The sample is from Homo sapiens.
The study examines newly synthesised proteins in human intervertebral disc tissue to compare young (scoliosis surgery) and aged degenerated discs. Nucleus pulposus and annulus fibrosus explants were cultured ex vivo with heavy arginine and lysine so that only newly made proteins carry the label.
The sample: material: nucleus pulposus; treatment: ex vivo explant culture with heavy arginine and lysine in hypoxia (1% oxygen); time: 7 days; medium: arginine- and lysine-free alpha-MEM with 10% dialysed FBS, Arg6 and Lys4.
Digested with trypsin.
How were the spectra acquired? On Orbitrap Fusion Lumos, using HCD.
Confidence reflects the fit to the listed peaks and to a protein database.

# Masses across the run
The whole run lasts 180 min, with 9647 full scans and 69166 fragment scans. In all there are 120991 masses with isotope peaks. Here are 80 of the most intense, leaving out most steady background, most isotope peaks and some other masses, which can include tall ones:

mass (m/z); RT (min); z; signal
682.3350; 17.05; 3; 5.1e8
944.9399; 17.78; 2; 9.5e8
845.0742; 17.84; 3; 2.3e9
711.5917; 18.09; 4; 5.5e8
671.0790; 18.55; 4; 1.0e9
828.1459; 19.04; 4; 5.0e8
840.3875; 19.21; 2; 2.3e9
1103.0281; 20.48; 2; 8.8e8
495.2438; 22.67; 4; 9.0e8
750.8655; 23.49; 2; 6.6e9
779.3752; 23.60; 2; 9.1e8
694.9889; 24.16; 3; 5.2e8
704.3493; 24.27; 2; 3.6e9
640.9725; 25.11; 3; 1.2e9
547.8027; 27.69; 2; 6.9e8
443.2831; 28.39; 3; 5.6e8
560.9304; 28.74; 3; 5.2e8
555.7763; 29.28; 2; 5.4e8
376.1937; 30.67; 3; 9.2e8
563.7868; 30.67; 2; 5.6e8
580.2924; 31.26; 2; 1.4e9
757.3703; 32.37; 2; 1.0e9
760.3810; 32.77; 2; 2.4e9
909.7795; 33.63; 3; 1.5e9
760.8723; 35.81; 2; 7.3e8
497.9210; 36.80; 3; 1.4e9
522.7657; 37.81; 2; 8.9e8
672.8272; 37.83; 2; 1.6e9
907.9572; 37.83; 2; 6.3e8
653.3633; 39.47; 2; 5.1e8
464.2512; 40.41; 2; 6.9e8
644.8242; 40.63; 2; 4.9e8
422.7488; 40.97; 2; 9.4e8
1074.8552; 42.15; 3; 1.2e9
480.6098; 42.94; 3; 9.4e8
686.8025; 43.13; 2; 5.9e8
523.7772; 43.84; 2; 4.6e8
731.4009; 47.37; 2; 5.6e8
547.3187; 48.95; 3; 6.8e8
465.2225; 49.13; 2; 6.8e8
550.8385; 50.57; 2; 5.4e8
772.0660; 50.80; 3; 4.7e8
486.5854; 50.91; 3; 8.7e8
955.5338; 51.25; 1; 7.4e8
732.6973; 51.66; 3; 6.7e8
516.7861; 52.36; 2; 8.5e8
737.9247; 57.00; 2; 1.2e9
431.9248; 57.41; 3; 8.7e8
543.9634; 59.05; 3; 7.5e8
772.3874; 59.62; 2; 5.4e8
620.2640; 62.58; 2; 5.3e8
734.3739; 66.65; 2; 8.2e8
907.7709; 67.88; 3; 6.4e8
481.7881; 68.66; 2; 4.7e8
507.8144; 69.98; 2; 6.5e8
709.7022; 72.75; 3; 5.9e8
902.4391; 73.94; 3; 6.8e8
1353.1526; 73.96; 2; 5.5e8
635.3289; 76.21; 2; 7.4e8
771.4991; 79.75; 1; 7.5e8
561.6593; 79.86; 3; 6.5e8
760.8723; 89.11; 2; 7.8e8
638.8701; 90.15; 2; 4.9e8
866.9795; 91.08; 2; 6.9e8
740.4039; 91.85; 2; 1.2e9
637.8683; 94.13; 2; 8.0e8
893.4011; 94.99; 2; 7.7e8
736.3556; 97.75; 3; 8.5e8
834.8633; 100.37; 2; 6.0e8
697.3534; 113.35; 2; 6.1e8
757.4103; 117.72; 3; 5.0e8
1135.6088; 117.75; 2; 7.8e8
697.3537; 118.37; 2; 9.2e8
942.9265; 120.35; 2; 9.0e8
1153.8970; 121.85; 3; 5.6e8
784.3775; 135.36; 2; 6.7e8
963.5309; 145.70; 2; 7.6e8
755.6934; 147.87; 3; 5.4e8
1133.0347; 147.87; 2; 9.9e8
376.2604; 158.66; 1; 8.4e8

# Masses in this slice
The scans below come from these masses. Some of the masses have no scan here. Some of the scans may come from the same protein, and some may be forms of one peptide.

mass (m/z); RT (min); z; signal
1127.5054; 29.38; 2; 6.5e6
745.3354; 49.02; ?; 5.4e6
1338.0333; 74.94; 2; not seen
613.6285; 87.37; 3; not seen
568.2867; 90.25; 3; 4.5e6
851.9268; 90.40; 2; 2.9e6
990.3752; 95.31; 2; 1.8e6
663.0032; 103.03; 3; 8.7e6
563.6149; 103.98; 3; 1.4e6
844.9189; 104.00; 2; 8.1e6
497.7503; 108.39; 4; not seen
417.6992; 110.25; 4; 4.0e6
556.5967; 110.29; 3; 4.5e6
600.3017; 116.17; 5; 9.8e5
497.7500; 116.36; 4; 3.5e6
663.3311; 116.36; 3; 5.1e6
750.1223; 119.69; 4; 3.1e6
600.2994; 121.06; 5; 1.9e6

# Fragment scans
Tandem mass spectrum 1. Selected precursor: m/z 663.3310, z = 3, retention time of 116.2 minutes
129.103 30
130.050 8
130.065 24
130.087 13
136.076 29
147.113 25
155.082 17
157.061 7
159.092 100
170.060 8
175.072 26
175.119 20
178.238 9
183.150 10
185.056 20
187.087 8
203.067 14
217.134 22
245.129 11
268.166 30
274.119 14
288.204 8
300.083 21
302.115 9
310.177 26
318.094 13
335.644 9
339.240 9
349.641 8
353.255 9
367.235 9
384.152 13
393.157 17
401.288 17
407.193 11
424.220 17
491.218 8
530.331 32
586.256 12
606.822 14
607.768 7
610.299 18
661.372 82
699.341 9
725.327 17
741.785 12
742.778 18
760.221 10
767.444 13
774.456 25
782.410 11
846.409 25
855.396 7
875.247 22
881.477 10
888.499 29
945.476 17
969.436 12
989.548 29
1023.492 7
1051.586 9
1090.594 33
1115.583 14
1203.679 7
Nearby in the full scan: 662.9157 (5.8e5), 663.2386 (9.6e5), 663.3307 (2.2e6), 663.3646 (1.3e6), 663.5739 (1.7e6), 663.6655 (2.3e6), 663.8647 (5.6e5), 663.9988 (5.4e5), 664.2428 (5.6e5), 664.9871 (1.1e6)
Shortlist: {"N(+0.98)N(+0.98)KDSHSLTTNIMEILR": 0.90}
Source protein: Fibrinogen alpha chain (FGA, P02671)
Fragment matches: [(175.119, "y1"), (203.067, "a2"), (288.204, "y2"), (349.641, "b6^2"), (384.152, "b7-18^2"), (393.157, "b7^2"), (401.288, "y3"), (491.218, "b9-18^2"), (530.331, "y4"), (607.768, "b11^2"), (661.372, "y5"), (774.456, "y6"), (888.499, "y7"), (989.548, "y8"), (1090.594, "y9"), (1203.679, "y10")]

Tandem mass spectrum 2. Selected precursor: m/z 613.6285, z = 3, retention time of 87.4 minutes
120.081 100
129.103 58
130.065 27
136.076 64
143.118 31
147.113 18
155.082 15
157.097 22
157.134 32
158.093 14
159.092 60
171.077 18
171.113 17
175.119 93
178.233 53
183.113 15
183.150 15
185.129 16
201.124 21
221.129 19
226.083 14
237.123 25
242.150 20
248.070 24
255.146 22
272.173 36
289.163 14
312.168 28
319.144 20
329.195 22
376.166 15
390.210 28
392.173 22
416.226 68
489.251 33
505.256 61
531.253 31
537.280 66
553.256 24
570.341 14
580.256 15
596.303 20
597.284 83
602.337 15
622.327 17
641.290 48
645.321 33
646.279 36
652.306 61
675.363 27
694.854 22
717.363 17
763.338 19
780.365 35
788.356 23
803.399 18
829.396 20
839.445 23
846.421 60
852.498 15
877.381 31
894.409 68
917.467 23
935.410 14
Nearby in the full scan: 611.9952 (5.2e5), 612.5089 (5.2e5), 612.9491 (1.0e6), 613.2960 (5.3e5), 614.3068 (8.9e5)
Shortlist: {"M(+15.99)K(+43.01)GLIDEVNQDFTNR": 0.50, "(+43.01)-M(+15.99)KGLIDEVNQDFTNR": 0.40}
The fragments leave the site open.
Source protein: Fibrinogen alpha chain (FGA, P02671)
Fragment matches, assuming the first: [(120.081, "immonium F"), (158.093, "y1-17"), (175.119, "y1"), (255.146, "b2-64"), (289.163, "y2"), (312.168, "b3-64"), (319.144, "b2"), (376.166, "b3"), (390.210, "y3"), (489.251, "b4"), (537.280, "y4"), (553.256, "y9-17^2"), (602.337, "b5"), (652.306, "y5"), (717.363, "b6"), (763.338, "y6-17"), (780.365, "y6"), (846.421, "y14^2"), (877.381, "y7-17"), (894.409, "y7")]

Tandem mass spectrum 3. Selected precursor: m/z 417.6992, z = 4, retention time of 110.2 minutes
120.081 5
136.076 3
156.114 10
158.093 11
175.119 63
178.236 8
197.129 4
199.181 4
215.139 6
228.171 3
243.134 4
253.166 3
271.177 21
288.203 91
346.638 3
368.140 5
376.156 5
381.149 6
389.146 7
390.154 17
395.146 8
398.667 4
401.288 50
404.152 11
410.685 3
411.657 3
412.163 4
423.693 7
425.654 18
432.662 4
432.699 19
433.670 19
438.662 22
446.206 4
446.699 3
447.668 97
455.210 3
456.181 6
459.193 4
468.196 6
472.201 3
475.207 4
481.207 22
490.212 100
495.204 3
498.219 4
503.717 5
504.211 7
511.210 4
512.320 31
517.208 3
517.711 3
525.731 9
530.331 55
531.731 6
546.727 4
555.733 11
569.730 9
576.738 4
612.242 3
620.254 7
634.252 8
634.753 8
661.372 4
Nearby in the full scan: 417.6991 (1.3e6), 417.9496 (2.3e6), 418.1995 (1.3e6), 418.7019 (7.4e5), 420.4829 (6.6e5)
Shortlist: {"DSHSLTTNIMEILR + a calcium ion in place of two protons (+37.947 Da) (site open)": 0.40}
Source protein: Fibrinogen alpha chain (FGA, P02671), if the peptide is right
Fragment matches: [(158.093, "y1-17"), (175.119, "y1"), (197.129, "internal LT-18"), (215.139, "internal LT"), (243.134, "internal EI"), (271.177, "y2-17"), (288.203, "y2"), (401.288, "y3"), (438.662, "b8-18^2"), (447.668, "b8^2"), (495.204, "b9-18^2"), (504.211, "b9^2"), (512.320, "y4-18"), (530.331, "y4"), (569.730, "b10^2"), (634.252, "b11^2"), (634.753, "b11^2 13C"), (661.372, "y5")]

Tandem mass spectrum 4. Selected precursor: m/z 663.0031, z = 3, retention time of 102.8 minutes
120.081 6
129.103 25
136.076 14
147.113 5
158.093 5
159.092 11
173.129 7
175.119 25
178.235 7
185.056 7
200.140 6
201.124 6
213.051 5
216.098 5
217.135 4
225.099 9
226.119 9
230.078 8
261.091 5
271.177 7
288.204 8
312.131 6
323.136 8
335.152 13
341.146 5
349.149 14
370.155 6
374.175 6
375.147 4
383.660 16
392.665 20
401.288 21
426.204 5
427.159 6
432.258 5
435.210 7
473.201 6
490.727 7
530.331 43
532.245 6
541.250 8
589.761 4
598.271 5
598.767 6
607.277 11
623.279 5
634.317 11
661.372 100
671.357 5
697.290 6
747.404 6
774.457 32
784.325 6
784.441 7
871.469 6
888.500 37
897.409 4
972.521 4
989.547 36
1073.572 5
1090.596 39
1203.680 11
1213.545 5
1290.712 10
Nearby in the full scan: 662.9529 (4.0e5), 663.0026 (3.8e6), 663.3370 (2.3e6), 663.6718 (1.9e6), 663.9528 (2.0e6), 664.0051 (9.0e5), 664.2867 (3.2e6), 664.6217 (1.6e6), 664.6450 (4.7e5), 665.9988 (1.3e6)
Against scan 1, the neutral mass is about 0.98 Da lighter. Recurring here: scan 1's y3, y4, y5, y6, y7, y8, y9 and y10. Shifted by that mass, divided by the ion's charge: that scan's b6^2 to 349.149, b7^2 to 392.665, b11^2 to 607.277.
Shortlist: {"NN(+0.98)KDSHSLTTNIMEILR": 0.70, "N(+0.98)NKDSHSLTTNIMEILR": 0.30}
The fragments leave the site open.
Source protein: Fibrinogen alpha chain (FGA, P02671)
Fragment matches, assuming the first: [(158.093, "y1-17"), (173.129, "internal SL-28"), (175.119, "y1"), (201.124, "internal SL"), (213.051, "b2-17"), (216.098, "internal TN"), (225.099, "internal SH"), (230.078, "b2"), (261.091, "internal ME"), (271.177, "y2-17"), (288.204, "y2"), (312.131, "internal SHS"), (341.146, "b3-17"), (349.149, "b6^2"), (374.175, "internal IME"), (383.660, "b7-18^2"), (392.665, "b7^2"), (401.288, "y3"), (427.159, "internal DSHS"), (473.201, "b4"), (490.727, "b9-18^2"), (530.331, "y4"), (541.250, "b10-18^2"), (598.271, "b11-18^2"), (598.767, "b11-17^2"), (607.277, "b11^2"), (661.372, "y5"), (697.290, "b6"), (774.457, "y6"), (784.325, "b7"), (871.469, "y7-17"), (888.500, "y7"), (897.409, "b8"), (972.521, "y8-17"), (989.547, "y8"), (1073.572, "y9-17"), (1090.596, "y9"), (1203.680, "y10"), (1213.545, "b11"), (1290.712, "y11")]

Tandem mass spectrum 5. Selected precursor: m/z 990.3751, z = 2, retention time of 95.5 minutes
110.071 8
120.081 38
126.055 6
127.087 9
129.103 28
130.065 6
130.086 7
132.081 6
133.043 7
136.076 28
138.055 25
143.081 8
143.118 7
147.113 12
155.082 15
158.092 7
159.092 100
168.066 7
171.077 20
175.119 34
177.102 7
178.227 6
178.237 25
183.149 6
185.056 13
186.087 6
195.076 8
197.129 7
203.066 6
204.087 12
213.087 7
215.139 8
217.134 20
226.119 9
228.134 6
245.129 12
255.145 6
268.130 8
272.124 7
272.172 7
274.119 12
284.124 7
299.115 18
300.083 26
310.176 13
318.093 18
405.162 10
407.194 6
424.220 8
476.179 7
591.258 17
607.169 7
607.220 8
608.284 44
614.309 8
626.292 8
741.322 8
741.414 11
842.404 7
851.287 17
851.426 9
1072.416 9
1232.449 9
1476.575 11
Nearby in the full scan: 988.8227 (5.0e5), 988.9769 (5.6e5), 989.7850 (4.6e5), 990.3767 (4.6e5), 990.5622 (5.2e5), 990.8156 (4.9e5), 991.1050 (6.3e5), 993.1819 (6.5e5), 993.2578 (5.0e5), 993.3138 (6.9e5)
Shortlist: {"DSDWPFC(+57.02)SDEDW(+15.99)NYK": 0.90}
Source protein: Fibrinogen alpha chain (FGA, P02671)
Fragment matches: [(120.081, "immonium F"), (129.103, "y1-18"), (130.086, "y1-17"), (133.043, "immonium C(cam)"), (136.076, "immonium Y"), (147.113, "y1"), (159.092, "immonium W"), (185.056, "b2-18"), (203.066, "b2"), (300.083, "b3-18"), (310.176, "y2"), (318.093, "b3"), (405.162, "internal PFC(+57.02)"), (407.194, "y3-17"), (424.220, "y3"), (607.220, "internal PFC(+57.02)SD"), (608.284, "y4-18"), (626.292, "y4"), (741.322, "y5"), (1072.416, "y8"), (1232.449, "y9"), (1476.575, "y11")]

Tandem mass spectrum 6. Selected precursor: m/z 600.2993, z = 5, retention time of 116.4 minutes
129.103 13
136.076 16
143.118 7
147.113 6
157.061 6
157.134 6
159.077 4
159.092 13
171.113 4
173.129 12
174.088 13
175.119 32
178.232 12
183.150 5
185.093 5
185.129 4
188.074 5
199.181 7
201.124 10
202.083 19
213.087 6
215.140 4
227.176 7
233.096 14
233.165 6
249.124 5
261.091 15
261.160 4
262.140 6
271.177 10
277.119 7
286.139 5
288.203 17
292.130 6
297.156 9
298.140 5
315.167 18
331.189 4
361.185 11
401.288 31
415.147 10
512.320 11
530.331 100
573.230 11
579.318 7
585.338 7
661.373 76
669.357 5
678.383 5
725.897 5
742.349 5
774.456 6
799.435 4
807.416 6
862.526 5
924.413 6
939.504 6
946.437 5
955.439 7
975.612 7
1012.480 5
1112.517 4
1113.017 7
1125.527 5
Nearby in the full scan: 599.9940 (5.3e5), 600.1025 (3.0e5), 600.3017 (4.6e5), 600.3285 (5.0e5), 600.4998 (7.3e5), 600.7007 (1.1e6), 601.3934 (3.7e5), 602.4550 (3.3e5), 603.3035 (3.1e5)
Shortlist: {"NSLFEYQKN(+0.98)N(+0.98)KDSHSLTTNIMEILR": 0.30, "NSLFEYQKN(+0.98)NKDSHSLTTN(+0.98)IMEILR": 0.20, "NSLFEYQ(+0.98)KNN(+0.98)KDSHSLTTNIMEILR": 0.10, "NSLFEYQKNN(+0.98)KDSHSLTTN(+0.98)IMEILR": 0.10}
The fragments leave the site open.
Source protein: Fibrinogen alpha chain (FGA, P02671), if the peptide is right
Fragment matches, assuming the first: [(136.076, "immonium Y"), (173.129, "internal SL-28"), (174.088, "a2"), (175.119, "y1"), (199.181, "internal IL-28"), (201.124, "internal SL"), (202.083, "b2"), (215.140, "internal LT"), (227.176, "internal IL"), (233.096, "internal ME-28"), (233.165, "internal LF-28"), (249.124, "internal FE-28"), (261.091, "internal ME"), (261.160, "internal LF"), (271.177, "y2-17"), (277.119, "internal FE"), (288.203, "y2"), (292.130, "internal YQ"), (297.156, "b3-18"), (298.140, "b3-17"), (315.167, "b3"), (331.189, "y5^2"), (401.288, "y3"), (512.320, "y4-18"), (530.331, "y4"), (661.373, "y5"), (774.456, "y6"), (1112.517, "b19^2"), (1113.017, "b19^2 13C"), (1125.527, "b9")]

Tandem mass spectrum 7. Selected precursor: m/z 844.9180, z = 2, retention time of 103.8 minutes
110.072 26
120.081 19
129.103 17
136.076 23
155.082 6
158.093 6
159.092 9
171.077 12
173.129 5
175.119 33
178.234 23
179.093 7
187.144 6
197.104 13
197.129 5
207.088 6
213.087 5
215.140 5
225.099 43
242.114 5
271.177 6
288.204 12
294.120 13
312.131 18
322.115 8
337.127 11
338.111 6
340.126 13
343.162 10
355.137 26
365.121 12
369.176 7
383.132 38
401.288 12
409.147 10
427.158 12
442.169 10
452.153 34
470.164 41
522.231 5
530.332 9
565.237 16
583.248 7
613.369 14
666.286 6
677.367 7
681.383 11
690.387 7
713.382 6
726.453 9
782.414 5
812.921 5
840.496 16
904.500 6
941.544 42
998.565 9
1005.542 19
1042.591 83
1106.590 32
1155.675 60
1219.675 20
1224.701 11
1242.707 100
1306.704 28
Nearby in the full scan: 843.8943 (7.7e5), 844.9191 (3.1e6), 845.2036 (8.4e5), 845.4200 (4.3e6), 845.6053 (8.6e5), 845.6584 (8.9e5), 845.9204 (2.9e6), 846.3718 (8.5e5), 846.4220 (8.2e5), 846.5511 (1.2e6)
Compared with scan 1, this peptide measures about 299.15 Da lighter. The peaks in common include that scan's y1, y2, y3 and y4.
Shortlist: {"(+43.01)-DSHSLTTNIM(+15.99)EILR": 0.85}
Source protein: Fibrinogen alpha chain (FGA, P02671)
Fragment matches: [(110.072, "immonium H"), (158.093, "y1-17"), (175.119, "y1"), (271.177, "y2-17"), (288.204, "y2"), (294.120, "internal SHS-18"), (312.131, "internal SHS"), (355.137, "a3"), (365.121, "b3-18"), (383.132, "b3"), (401.288, "y3"), (442.169, "a4"), (452.153, "b4-18"), (470.164, "b4"), (530.332, "y4"), (565.237, "b5-18"), (583.248, "b5"), (613.369, "y5-64"), (666.286, "b6-18"), (677.367, "y5"), (713.382, "y12-18^2"), (726.453, "y6-64"), (812.921, "parent-64^2"), (840.496, "y7-64"), (904.500, "y7"), (941.544, "y8-64"), (1005.542, "y8"), (1042.591, "y9-64"), (1106.590, "y9"), (1155.675, "y10-64"), (1219.675, "y10"), (1242.707, "y11-64"), (1306.704, "y11")]

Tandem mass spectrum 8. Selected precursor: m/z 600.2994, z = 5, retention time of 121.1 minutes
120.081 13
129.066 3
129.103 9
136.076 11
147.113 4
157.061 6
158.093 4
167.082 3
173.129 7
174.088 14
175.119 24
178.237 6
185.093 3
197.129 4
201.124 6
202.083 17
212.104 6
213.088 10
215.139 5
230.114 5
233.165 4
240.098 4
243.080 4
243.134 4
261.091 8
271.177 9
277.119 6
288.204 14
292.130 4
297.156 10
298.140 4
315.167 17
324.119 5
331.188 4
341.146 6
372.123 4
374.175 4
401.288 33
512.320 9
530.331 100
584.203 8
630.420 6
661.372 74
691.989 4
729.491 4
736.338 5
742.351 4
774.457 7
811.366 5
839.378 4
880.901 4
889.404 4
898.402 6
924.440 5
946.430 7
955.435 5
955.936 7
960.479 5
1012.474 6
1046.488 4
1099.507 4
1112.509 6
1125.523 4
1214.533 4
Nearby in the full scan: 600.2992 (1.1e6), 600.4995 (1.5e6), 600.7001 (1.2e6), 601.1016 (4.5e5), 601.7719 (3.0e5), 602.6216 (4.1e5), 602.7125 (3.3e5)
Shortlist: {"NSLFEYQKN(+0.98)N(+0.98)KDSHSLTTNIMEILR": 0.35, "NSLFEYQKN(+0.98)NKDSHSLTTN(+0.98)IMEILR": 0.20, "NSLFEYQ(+0.98)KNN(+0.98)KDSHSLTTNIMEILR": 0.10, "NSLFEYQKNN(+0.98)KDSHSLTTN(+0.98)IMEILR": 0.05}
The fragments leave the site open.
Source protein: Fibrinogen alpha chain (FGA, P02671), if the peptide is right
Fragment matches, assuming the first: [(120.081, "immonium F"), (136.076, "immonium Y"), (158.093, "y1-17"), (173.129, "internal SL-28"), (174.088, "a2"), (175.119, "y1"), (197.129, "internal LT-18"), (201.124, "internal SL"), (202.083, "b2"), (215.139, "internal LT"), (243.080, "internal ME-18"), (243.134, "internal EI"), (261.091, "internal ME"), (271.177, "y2-17"), (277.119, "internal FE"), (288.204, "y2"), (292.130, "internal YQ"), (297.156, "b3-18"), (298.140, "b3-17"), (315.167, "b3"), (331.188, "y5^2"), (374.175, "internal IME"), (401.288, "y3"), (512.320, "y4-18"), (530.331, "y4"), (661.372, "y5"), (736.338, "b6-18"), (774.457, "y6"), (1046.488, "b18-18^2"), (1112.509, "b19^2"), (1125.523, "b9")]

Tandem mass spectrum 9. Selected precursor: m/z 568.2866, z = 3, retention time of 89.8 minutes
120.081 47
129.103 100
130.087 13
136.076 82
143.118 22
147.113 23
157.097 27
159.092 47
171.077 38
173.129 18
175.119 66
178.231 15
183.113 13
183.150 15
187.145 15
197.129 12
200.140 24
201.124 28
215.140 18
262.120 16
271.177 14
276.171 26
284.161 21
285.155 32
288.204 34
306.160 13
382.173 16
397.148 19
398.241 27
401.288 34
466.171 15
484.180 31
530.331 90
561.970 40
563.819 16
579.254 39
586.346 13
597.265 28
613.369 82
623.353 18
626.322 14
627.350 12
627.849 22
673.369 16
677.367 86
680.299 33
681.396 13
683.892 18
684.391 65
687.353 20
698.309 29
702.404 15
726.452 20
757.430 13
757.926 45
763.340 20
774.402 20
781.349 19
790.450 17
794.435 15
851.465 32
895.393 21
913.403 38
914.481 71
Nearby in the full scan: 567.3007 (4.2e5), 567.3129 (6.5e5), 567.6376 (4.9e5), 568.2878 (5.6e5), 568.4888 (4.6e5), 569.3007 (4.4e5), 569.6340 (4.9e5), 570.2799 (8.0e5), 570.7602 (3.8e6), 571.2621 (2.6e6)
Shortlist: {"DSH(+57.02)SLTTNIM(+15.99)EILR": 0.35, "(+57.02)-DSHSLTTNIM(+15.99)EILR": 0.30, "D(+57.02)SHSLTTNIM(+15.99)EILR": 0.05}
The fragments leave the site open.
Source protein: Fibrinogen alpha chain (FGA, P02671), if the peptide is right
Fragment matches, assuming the first: [(175.119, "y1"), (271.177, "y2-17"), (288.204, "y2"), (397.148, "b3"), (401.288, "y3"), (466.171, "b4-18"), (484.180, "b4"), (530.331, "y4"), (579.254, "b5-18"), (597.265, "b5"), (613.369, "y5-64"), (677.367, "y5"), (680.299, "b6-18"), (698.309, "b6"), (726.452, "y6-64"), (781.349, "b7-18"), (790.450, "y6"), (895.393, "b8-18"), (913.403, "b8")]

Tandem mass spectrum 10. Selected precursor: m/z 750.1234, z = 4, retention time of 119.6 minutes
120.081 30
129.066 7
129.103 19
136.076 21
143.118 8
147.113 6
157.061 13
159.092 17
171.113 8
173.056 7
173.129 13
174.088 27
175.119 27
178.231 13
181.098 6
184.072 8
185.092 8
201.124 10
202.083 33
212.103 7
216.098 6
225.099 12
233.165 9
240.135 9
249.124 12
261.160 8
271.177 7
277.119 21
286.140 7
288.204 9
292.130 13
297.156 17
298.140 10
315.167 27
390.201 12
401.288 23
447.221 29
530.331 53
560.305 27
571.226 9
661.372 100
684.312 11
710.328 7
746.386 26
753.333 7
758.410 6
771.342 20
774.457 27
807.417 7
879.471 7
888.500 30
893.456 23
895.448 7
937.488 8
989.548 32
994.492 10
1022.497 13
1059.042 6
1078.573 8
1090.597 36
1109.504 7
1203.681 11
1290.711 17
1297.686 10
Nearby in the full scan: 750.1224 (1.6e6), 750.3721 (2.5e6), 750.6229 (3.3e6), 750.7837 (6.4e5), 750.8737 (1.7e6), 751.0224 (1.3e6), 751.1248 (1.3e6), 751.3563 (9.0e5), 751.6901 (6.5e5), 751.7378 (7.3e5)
Relative to scan 1, the neutral mass is about 1009.49 Da heavier. Shared peaks include scan 1's y3, y4, y5, y6, y7, y8, y9 and y10.
Shortlist: {"NSLFEYQKN(+0.98)N(+0.98)KDSHSLTTNIMEILR": 0.85}
Source protein: Fibrinogen alpha chain (FGA, P02671)
Fragment matches: [(120.081, "immonium F"), (136.076, "immonium Y"), (173.129, "internal SL-28"), (174.088, "a2"), (175.119, "y1"), (184.072, "b2-18"), (201.124, "internal SL"), (202.083, "b2"), (216.098, "internal TN"), (225.099, "internal SH"), (233.165, "internal LF-28"), (249.124, "internal FE-28"), (261.160, "internal LF"), (271.177, "y2-17"), (277.119, "internal FE"), (288.204, "y2"), (292.130, "internal YQ"), (297.156, "b3-18"), (298.140, "b3-17"), (315.167, "b3"), (390.201, "internal LFE"), (401.288, "y3"), (530.331, "y4"), (661.372, "y5"), (774.457, "y6"), (879.471, "y15^2"), (888.500, "y7"), (989.548, "y8"), (994.492, "y17^2"), (1090.597, "y9"), (1203.681, "y10"), (1290.711, "y11")]

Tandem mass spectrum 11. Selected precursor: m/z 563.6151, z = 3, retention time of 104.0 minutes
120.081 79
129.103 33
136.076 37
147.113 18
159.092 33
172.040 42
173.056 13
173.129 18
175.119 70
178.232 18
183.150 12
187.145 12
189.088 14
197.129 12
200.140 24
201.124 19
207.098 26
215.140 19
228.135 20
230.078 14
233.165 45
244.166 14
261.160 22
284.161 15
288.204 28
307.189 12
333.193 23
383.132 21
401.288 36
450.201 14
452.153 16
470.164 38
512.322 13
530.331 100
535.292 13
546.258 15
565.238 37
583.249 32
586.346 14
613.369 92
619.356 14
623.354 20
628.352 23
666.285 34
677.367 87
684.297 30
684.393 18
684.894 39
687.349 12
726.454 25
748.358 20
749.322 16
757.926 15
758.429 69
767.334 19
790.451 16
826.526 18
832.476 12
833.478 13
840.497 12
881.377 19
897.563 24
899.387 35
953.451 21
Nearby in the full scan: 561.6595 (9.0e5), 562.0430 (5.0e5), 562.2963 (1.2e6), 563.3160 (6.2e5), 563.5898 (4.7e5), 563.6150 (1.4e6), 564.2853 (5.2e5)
The same neutral mass as scan 7, in a different charge state and at about the same time. The peaks in common include scan 7's b3, b4, b5, y1, y2, y3, y4 and y5.
Shortlist: {"(+43.01)-DSHSLTTNIM(+15.99)EILR": 0.80}
Source protein: Fibrinogen alpha chain (FGA, P02671), if the peptide is right
Fragment matches: [(175.119, "y1"), (288.204, "y2"), (383.132, "b3"), (401.288, "y3"), (450.201, "b8^2"), (452.153, "b4-18"), (470.164, "b4"), (512.322, "y4-18"), (530.331, "y4"), (565.238, "b5-18"), (583.249, "b5"), (613.369, "y5-64"), (666.285, "b6-18"), (677.367, "y5"), (684.297, "b6"), (726.454, "y6-64"), (767.334, "b7-18"), (790.451, "y6"), (840.497, "y7-64"), (881.377, "b8-18"), (899.387, "b8")]

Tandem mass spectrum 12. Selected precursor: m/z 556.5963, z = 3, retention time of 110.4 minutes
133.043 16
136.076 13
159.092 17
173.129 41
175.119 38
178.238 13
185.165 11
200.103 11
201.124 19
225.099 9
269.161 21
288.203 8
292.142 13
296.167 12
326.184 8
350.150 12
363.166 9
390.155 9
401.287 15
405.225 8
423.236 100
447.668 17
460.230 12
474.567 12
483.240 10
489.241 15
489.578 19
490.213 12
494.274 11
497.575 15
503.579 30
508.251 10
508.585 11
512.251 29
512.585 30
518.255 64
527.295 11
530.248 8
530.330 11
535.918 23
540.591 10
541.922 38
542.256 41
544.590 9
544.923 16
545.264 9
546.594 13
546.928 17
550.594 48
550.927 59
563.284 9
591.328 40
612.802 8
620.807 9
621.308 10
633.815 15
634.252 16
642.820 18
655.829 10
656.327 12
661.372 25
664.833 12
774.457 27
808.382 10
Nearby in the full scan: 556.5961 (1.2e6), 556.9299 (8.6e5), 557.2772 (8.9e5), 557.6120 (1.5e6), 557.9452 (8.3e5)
Shortlist: no reliable match

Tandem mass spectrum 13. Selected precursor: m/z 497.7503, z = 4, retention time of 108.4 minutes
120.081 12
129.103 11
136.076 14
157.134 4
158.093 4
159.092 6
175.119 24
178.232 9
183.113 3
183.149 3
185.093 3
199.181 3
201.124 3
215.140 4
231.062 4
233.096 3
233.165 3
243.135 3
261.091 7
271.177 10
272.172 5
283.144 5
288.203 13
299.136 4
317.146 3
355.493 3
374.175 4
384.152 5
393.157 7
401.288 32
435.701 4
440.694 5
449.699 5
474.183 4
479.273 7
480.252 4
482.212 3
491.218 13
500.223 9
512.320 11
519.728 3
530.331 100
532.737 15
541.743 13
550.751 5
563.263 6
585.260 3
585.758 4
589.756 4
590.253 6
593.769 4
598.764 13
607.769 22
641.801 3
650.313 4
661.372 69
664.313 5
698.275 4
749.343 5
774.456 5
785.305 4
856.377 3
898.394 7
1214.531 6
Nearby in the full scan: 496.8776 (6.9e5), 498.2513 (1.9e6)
The same neutral mass as scan 1, in a different charge state, but 8 min earlier. Shared peaks include that scan's b7^2, b11^2, y1, y2, y3, y4, y5 and y6.
Shortlist: {"N(+0.98)N(+0.98)KDSHSLTTNIMEILR": 0.99}
Source protein: Fibrinogen alpha chain (FGA, P02671)
Fragment matches: [(158.093, "y1-17"), (175.119, "y1"), (183.113, "internal SL-18"), (201.124, "internal SL"), (215.140, "internal LT"), (231.062, "b2"), (233.096, "internal ME-28"), (243.135, "internal EI"), (261.091, "internal ME"), (271.177, "y2-17"), (288.203, "y2"), (299.136, "internal TTN-18"), (317.146, "internal TTN"), (374.175, "internal IME"), (384.152, "b7-18^2"), (393.157, "b7^2"), (401.288, "y3"), (440.694, "b8-18^2"), (449.699, "b8^2"), (474.183, "b4"), (491.218, "b9-18^2"), (500.223, "b9^2"), (512.320, "y4-18"), (530.331, "y4"), (541.743, "b10-18^2"), (550.751, "b10^2"), (598.764, "b11-18^2"), (607.769, "b11^2"), (661.372, "y5"), (664.313, "b12^2"), (698.275, "b6"), (774.456, "y6"), (785.305, "b7"), (898.394, "b8"), (1214.531, "b11")]

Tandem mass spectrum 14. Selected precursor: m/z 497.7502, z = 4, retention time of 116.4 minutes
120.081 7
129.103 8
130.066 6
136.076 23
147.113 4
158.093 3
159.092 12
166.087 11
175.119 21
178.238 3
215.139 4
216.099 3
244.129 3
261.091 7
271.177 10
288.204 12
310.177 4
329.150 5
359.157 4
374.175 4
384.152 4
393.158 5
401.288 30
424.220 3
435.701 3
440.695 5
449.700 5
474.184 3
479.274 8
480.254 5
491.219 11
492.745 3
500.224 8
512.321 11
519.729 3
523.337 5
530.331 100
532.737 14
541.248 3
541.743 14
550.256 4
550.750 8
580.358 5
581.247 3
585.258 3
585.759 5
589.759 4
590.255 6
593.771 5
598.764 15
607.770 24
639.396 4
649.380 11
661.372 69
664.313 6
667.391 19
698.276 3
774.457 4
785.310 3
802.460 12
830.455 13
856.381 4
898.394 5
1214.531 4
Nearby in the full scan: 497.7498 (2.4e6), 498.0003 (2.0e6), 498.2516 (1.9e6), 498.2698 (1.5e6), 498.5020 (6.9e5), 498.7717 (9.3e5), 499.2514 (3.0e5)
Same precursor as scan 13, but 8 min later. Recurring here: that scan's b11^2, b12^2, y1, y2, y3, y4, y5 and y6.
Shortlist: {"N(+0.98)N(+0.98)KDSHSLTTNIMEILR": 0.99}
Source protein: Fibrinogen alpha chain (FGA, P02671)
Fragment matches: [(158.093, "y1-17"), (175.119, "y1"), (215.139, "internal LT"), (216.099, "internal TN"), (244.129, "internal N(+0.98)K"), (261.091, "internal ME"), (271.177, "y2-17"), (288.204, "y2"), (359.157, "b3"), (374.175, "internal IME"), (384.152, "b7-18^2"), (393.158, "b7^2"), (401.288, "y3"), (440.695, "b8-18^2"), (449.700, "b8^2"), (474.184, "b4"), (491.219, "b9-18^2"), (500.224, "b9^2"), (512.321, "y4-18"), (530.331, "y4"), (541.743, "b10-18^2"), (550.750, "b10^2"), (598.764, "b11-18^2"), (607.770, "b11^2"), (661.372, "y5"), (664.313, "b12^2"), (698.276, "b6"), (774.457, "y6"), (785.310, "b7"), (898.394, "b8"), (1214.531, "b11")]

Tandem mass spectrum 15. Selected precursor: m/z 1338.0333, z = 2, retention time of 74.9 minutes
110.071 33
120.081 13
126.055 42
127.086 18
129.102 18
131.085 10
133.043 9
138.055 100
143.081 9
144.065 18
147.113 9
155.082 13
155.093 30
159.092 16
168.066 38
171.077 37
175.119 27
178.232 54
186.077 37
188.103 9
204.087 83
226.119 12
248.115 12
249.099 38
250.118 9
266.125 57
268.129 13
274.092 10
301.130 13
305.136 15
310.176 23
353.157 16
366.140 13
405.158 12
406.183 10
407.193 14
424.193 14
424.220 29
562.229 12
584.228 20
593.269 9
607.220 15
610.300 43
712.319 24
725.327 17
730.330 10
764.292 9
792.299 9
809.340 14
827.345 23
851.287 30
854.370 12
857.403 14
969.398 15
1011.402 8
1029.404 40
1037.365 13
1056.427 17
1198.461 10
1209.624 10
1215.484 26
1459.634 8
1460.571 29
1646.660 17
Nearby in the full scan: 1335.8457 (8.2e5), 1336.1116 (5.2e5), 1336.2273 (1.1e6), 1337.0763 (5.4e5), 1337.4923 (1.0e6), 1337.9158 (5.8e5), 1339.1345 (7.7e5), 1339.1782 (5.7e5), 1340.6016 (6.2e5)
Against scan 5, the neutral mass is about 695.32 Da heavier. The peaks in common include that scan's y1, y2 and y3.
Shortlist: {"HQSAC(+57.02)KDSDWPFC(+57.02)SDEDWNYK": 0.99}
Source protein: Fibrinogen alpha chain (FGA, P02671)
Fragment matches: [(110.071, "immonium H"), (120.081, "immonium F"), (129.102, "y1-18"), (133.043, "immonium C(cam)"), (147.113, "y1"), (159.092, "immonium W"), (248.115, "b2-18"), (249.099, "b2-17"), (266.125, "b2"), (301.130, "internal WN"), (310.176, "y2"), (353.157, "b3"), (405.158, "internal PFC(+57.02)"), (406.183, "b4-18"), (407.193, "y3-17"), (424.193, "b4"), (424.220, "y3"), (584.228, "b5"), (593.269, "y4-17"), (607.220, "internal PFC(+57.02)SD"), (610.300, "y4"), (712.319, "b6"), (725.327, "y5"), (809.340, "b7-18"), (827.345, "b7"), (854.370, "y6"), (969.398, "y7"), (1011.402, "b9-18"), (1029.404, "b9"), (1056.427, "y8"), (1198.461, "b10-17"), (1215.484, "b10"), (1460.571, "y11"), (1646.660, "y12")]

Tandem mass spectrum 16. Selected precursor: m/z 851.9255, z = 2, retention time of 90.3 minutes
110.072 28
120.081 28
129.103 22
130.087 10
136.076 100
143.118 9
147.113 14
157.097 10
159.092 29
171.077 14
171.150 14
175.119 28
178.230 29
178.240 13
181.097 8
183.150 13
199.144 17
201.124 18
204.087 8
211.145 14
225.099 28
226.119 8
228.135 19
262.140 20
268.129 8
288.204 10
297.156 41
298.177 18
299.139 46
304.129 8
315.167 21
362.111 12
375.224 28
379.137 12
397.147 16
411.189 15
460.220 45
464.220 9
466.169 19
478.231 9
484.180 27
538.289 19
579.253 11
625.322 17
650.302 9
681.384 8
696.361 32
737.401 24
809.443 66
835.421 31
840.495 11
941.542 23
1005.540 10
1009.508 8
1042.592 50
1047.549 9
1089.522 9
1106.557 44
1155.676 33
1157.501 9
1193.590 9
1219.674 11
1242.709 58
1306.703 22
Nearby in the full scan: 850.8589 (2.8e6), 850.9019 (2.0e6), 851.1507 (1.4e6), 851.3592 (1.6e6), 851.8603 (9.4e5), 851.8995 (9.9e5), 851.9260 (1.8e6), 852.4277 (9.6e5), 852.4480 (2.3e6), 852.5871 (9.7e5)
Shortlist: {"DSH(+57.02)SLTTNIM(+15.99)EILR": 0.30}
Source protein: Fibrinogen alpha chain (FGA, P02671), if the peptide is right
Fragment matches: [(110.072, "immonium H"), (175.119, "y1"), (288.204, "y2"), (379.137, "b3-18"), (397.147, "b3"), (466.169, "b4-18"), (484.180, "b4"), (579.253, "b5-18"), (840.495, "y7-64"), (941.542, "y8-64"), (1005.540, "y8"), (1042.592, "y9-64"), (1155.676, "y10-64"), (1219.674, "y10"), (1242.709, "y11-64"), (1306.703, "y11")]

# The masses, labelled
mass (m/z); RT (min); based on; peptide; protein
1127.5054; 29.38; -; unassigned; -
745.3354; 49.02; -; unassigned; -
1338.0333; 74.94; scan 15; HQSAC(+57.02)KDSDWPFC(+57.02)SDEDWNYK; FGA
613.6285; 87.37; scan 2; M(+15.99)K(+43.01)GLIDEVNQDFTNR (site uncertain); FGA
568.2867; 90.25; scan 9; DSH(+57.02)SLTTNIM(+15.99)EILR (only a guess); FGA, if the peptide is right
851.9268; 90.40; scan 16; DSH(+57.02)SLTTNIM(+15.99)EILR (only a guess); FGA, if the peptide is right
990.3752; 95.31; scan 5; DSDWPFC(+57.02)SDEDW(+15.99)NYK; FGA
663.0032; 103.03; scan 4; NN(+0.98)KDSHSLTTNIMEILR (site uncertain); FGA
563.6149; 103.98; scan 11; (+43.01)-DSHSLTTNIM(+15.99)EILR (uncertain); FGA, if the peptide is right
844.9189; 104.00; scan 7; (+43.01)-DSHSLTTNIM(+15.99)EILR; FGA
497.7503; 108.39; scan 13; N(+0.98)N(+0.98)KDSHSLTTNIMEILR; FGA
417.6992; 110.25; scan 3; DSHSLTTNIMEILR + a calcium ion in place of two protons (+37.947 Da) (site open) (only a guess); FGA, if the peptide is right
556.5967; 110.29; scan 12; unassigned; -
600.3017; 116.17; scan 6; NSLFEYQKN(+0.98)N(+0.98)KDSHSLTTNIMEILR (only a guess); FGA, if the peptide is right
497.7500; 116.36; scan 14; N(+0.98)N(+0.98)KDSHSLTTNIMEILR; FGA
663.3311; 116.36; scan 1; N(+0.98)N(+0.98)KDSHSLTTNIMEILR; FGA
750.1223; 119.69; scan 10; NSLFEYQKN(+0.98)N(+0.98)KDSHSLTTNIMEILR; FGA
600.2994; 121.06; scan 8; NSLFEYQKN(+0.98)N(+0.98)KDSHSLTTNIMEILR (only a guess); FGA, if the peptide is right

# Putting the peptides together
- Scans 1, 2, 4, 5, 7, 10, 13, 14 and 15: 6 peptides of Fibrinogen alpha chain (FGA, P02671). These scans cover residues 43-63, 70-84 and 90-114 of its 866 residues. Scans 3, 6, 8, 9, 11 and 16 may belong here too.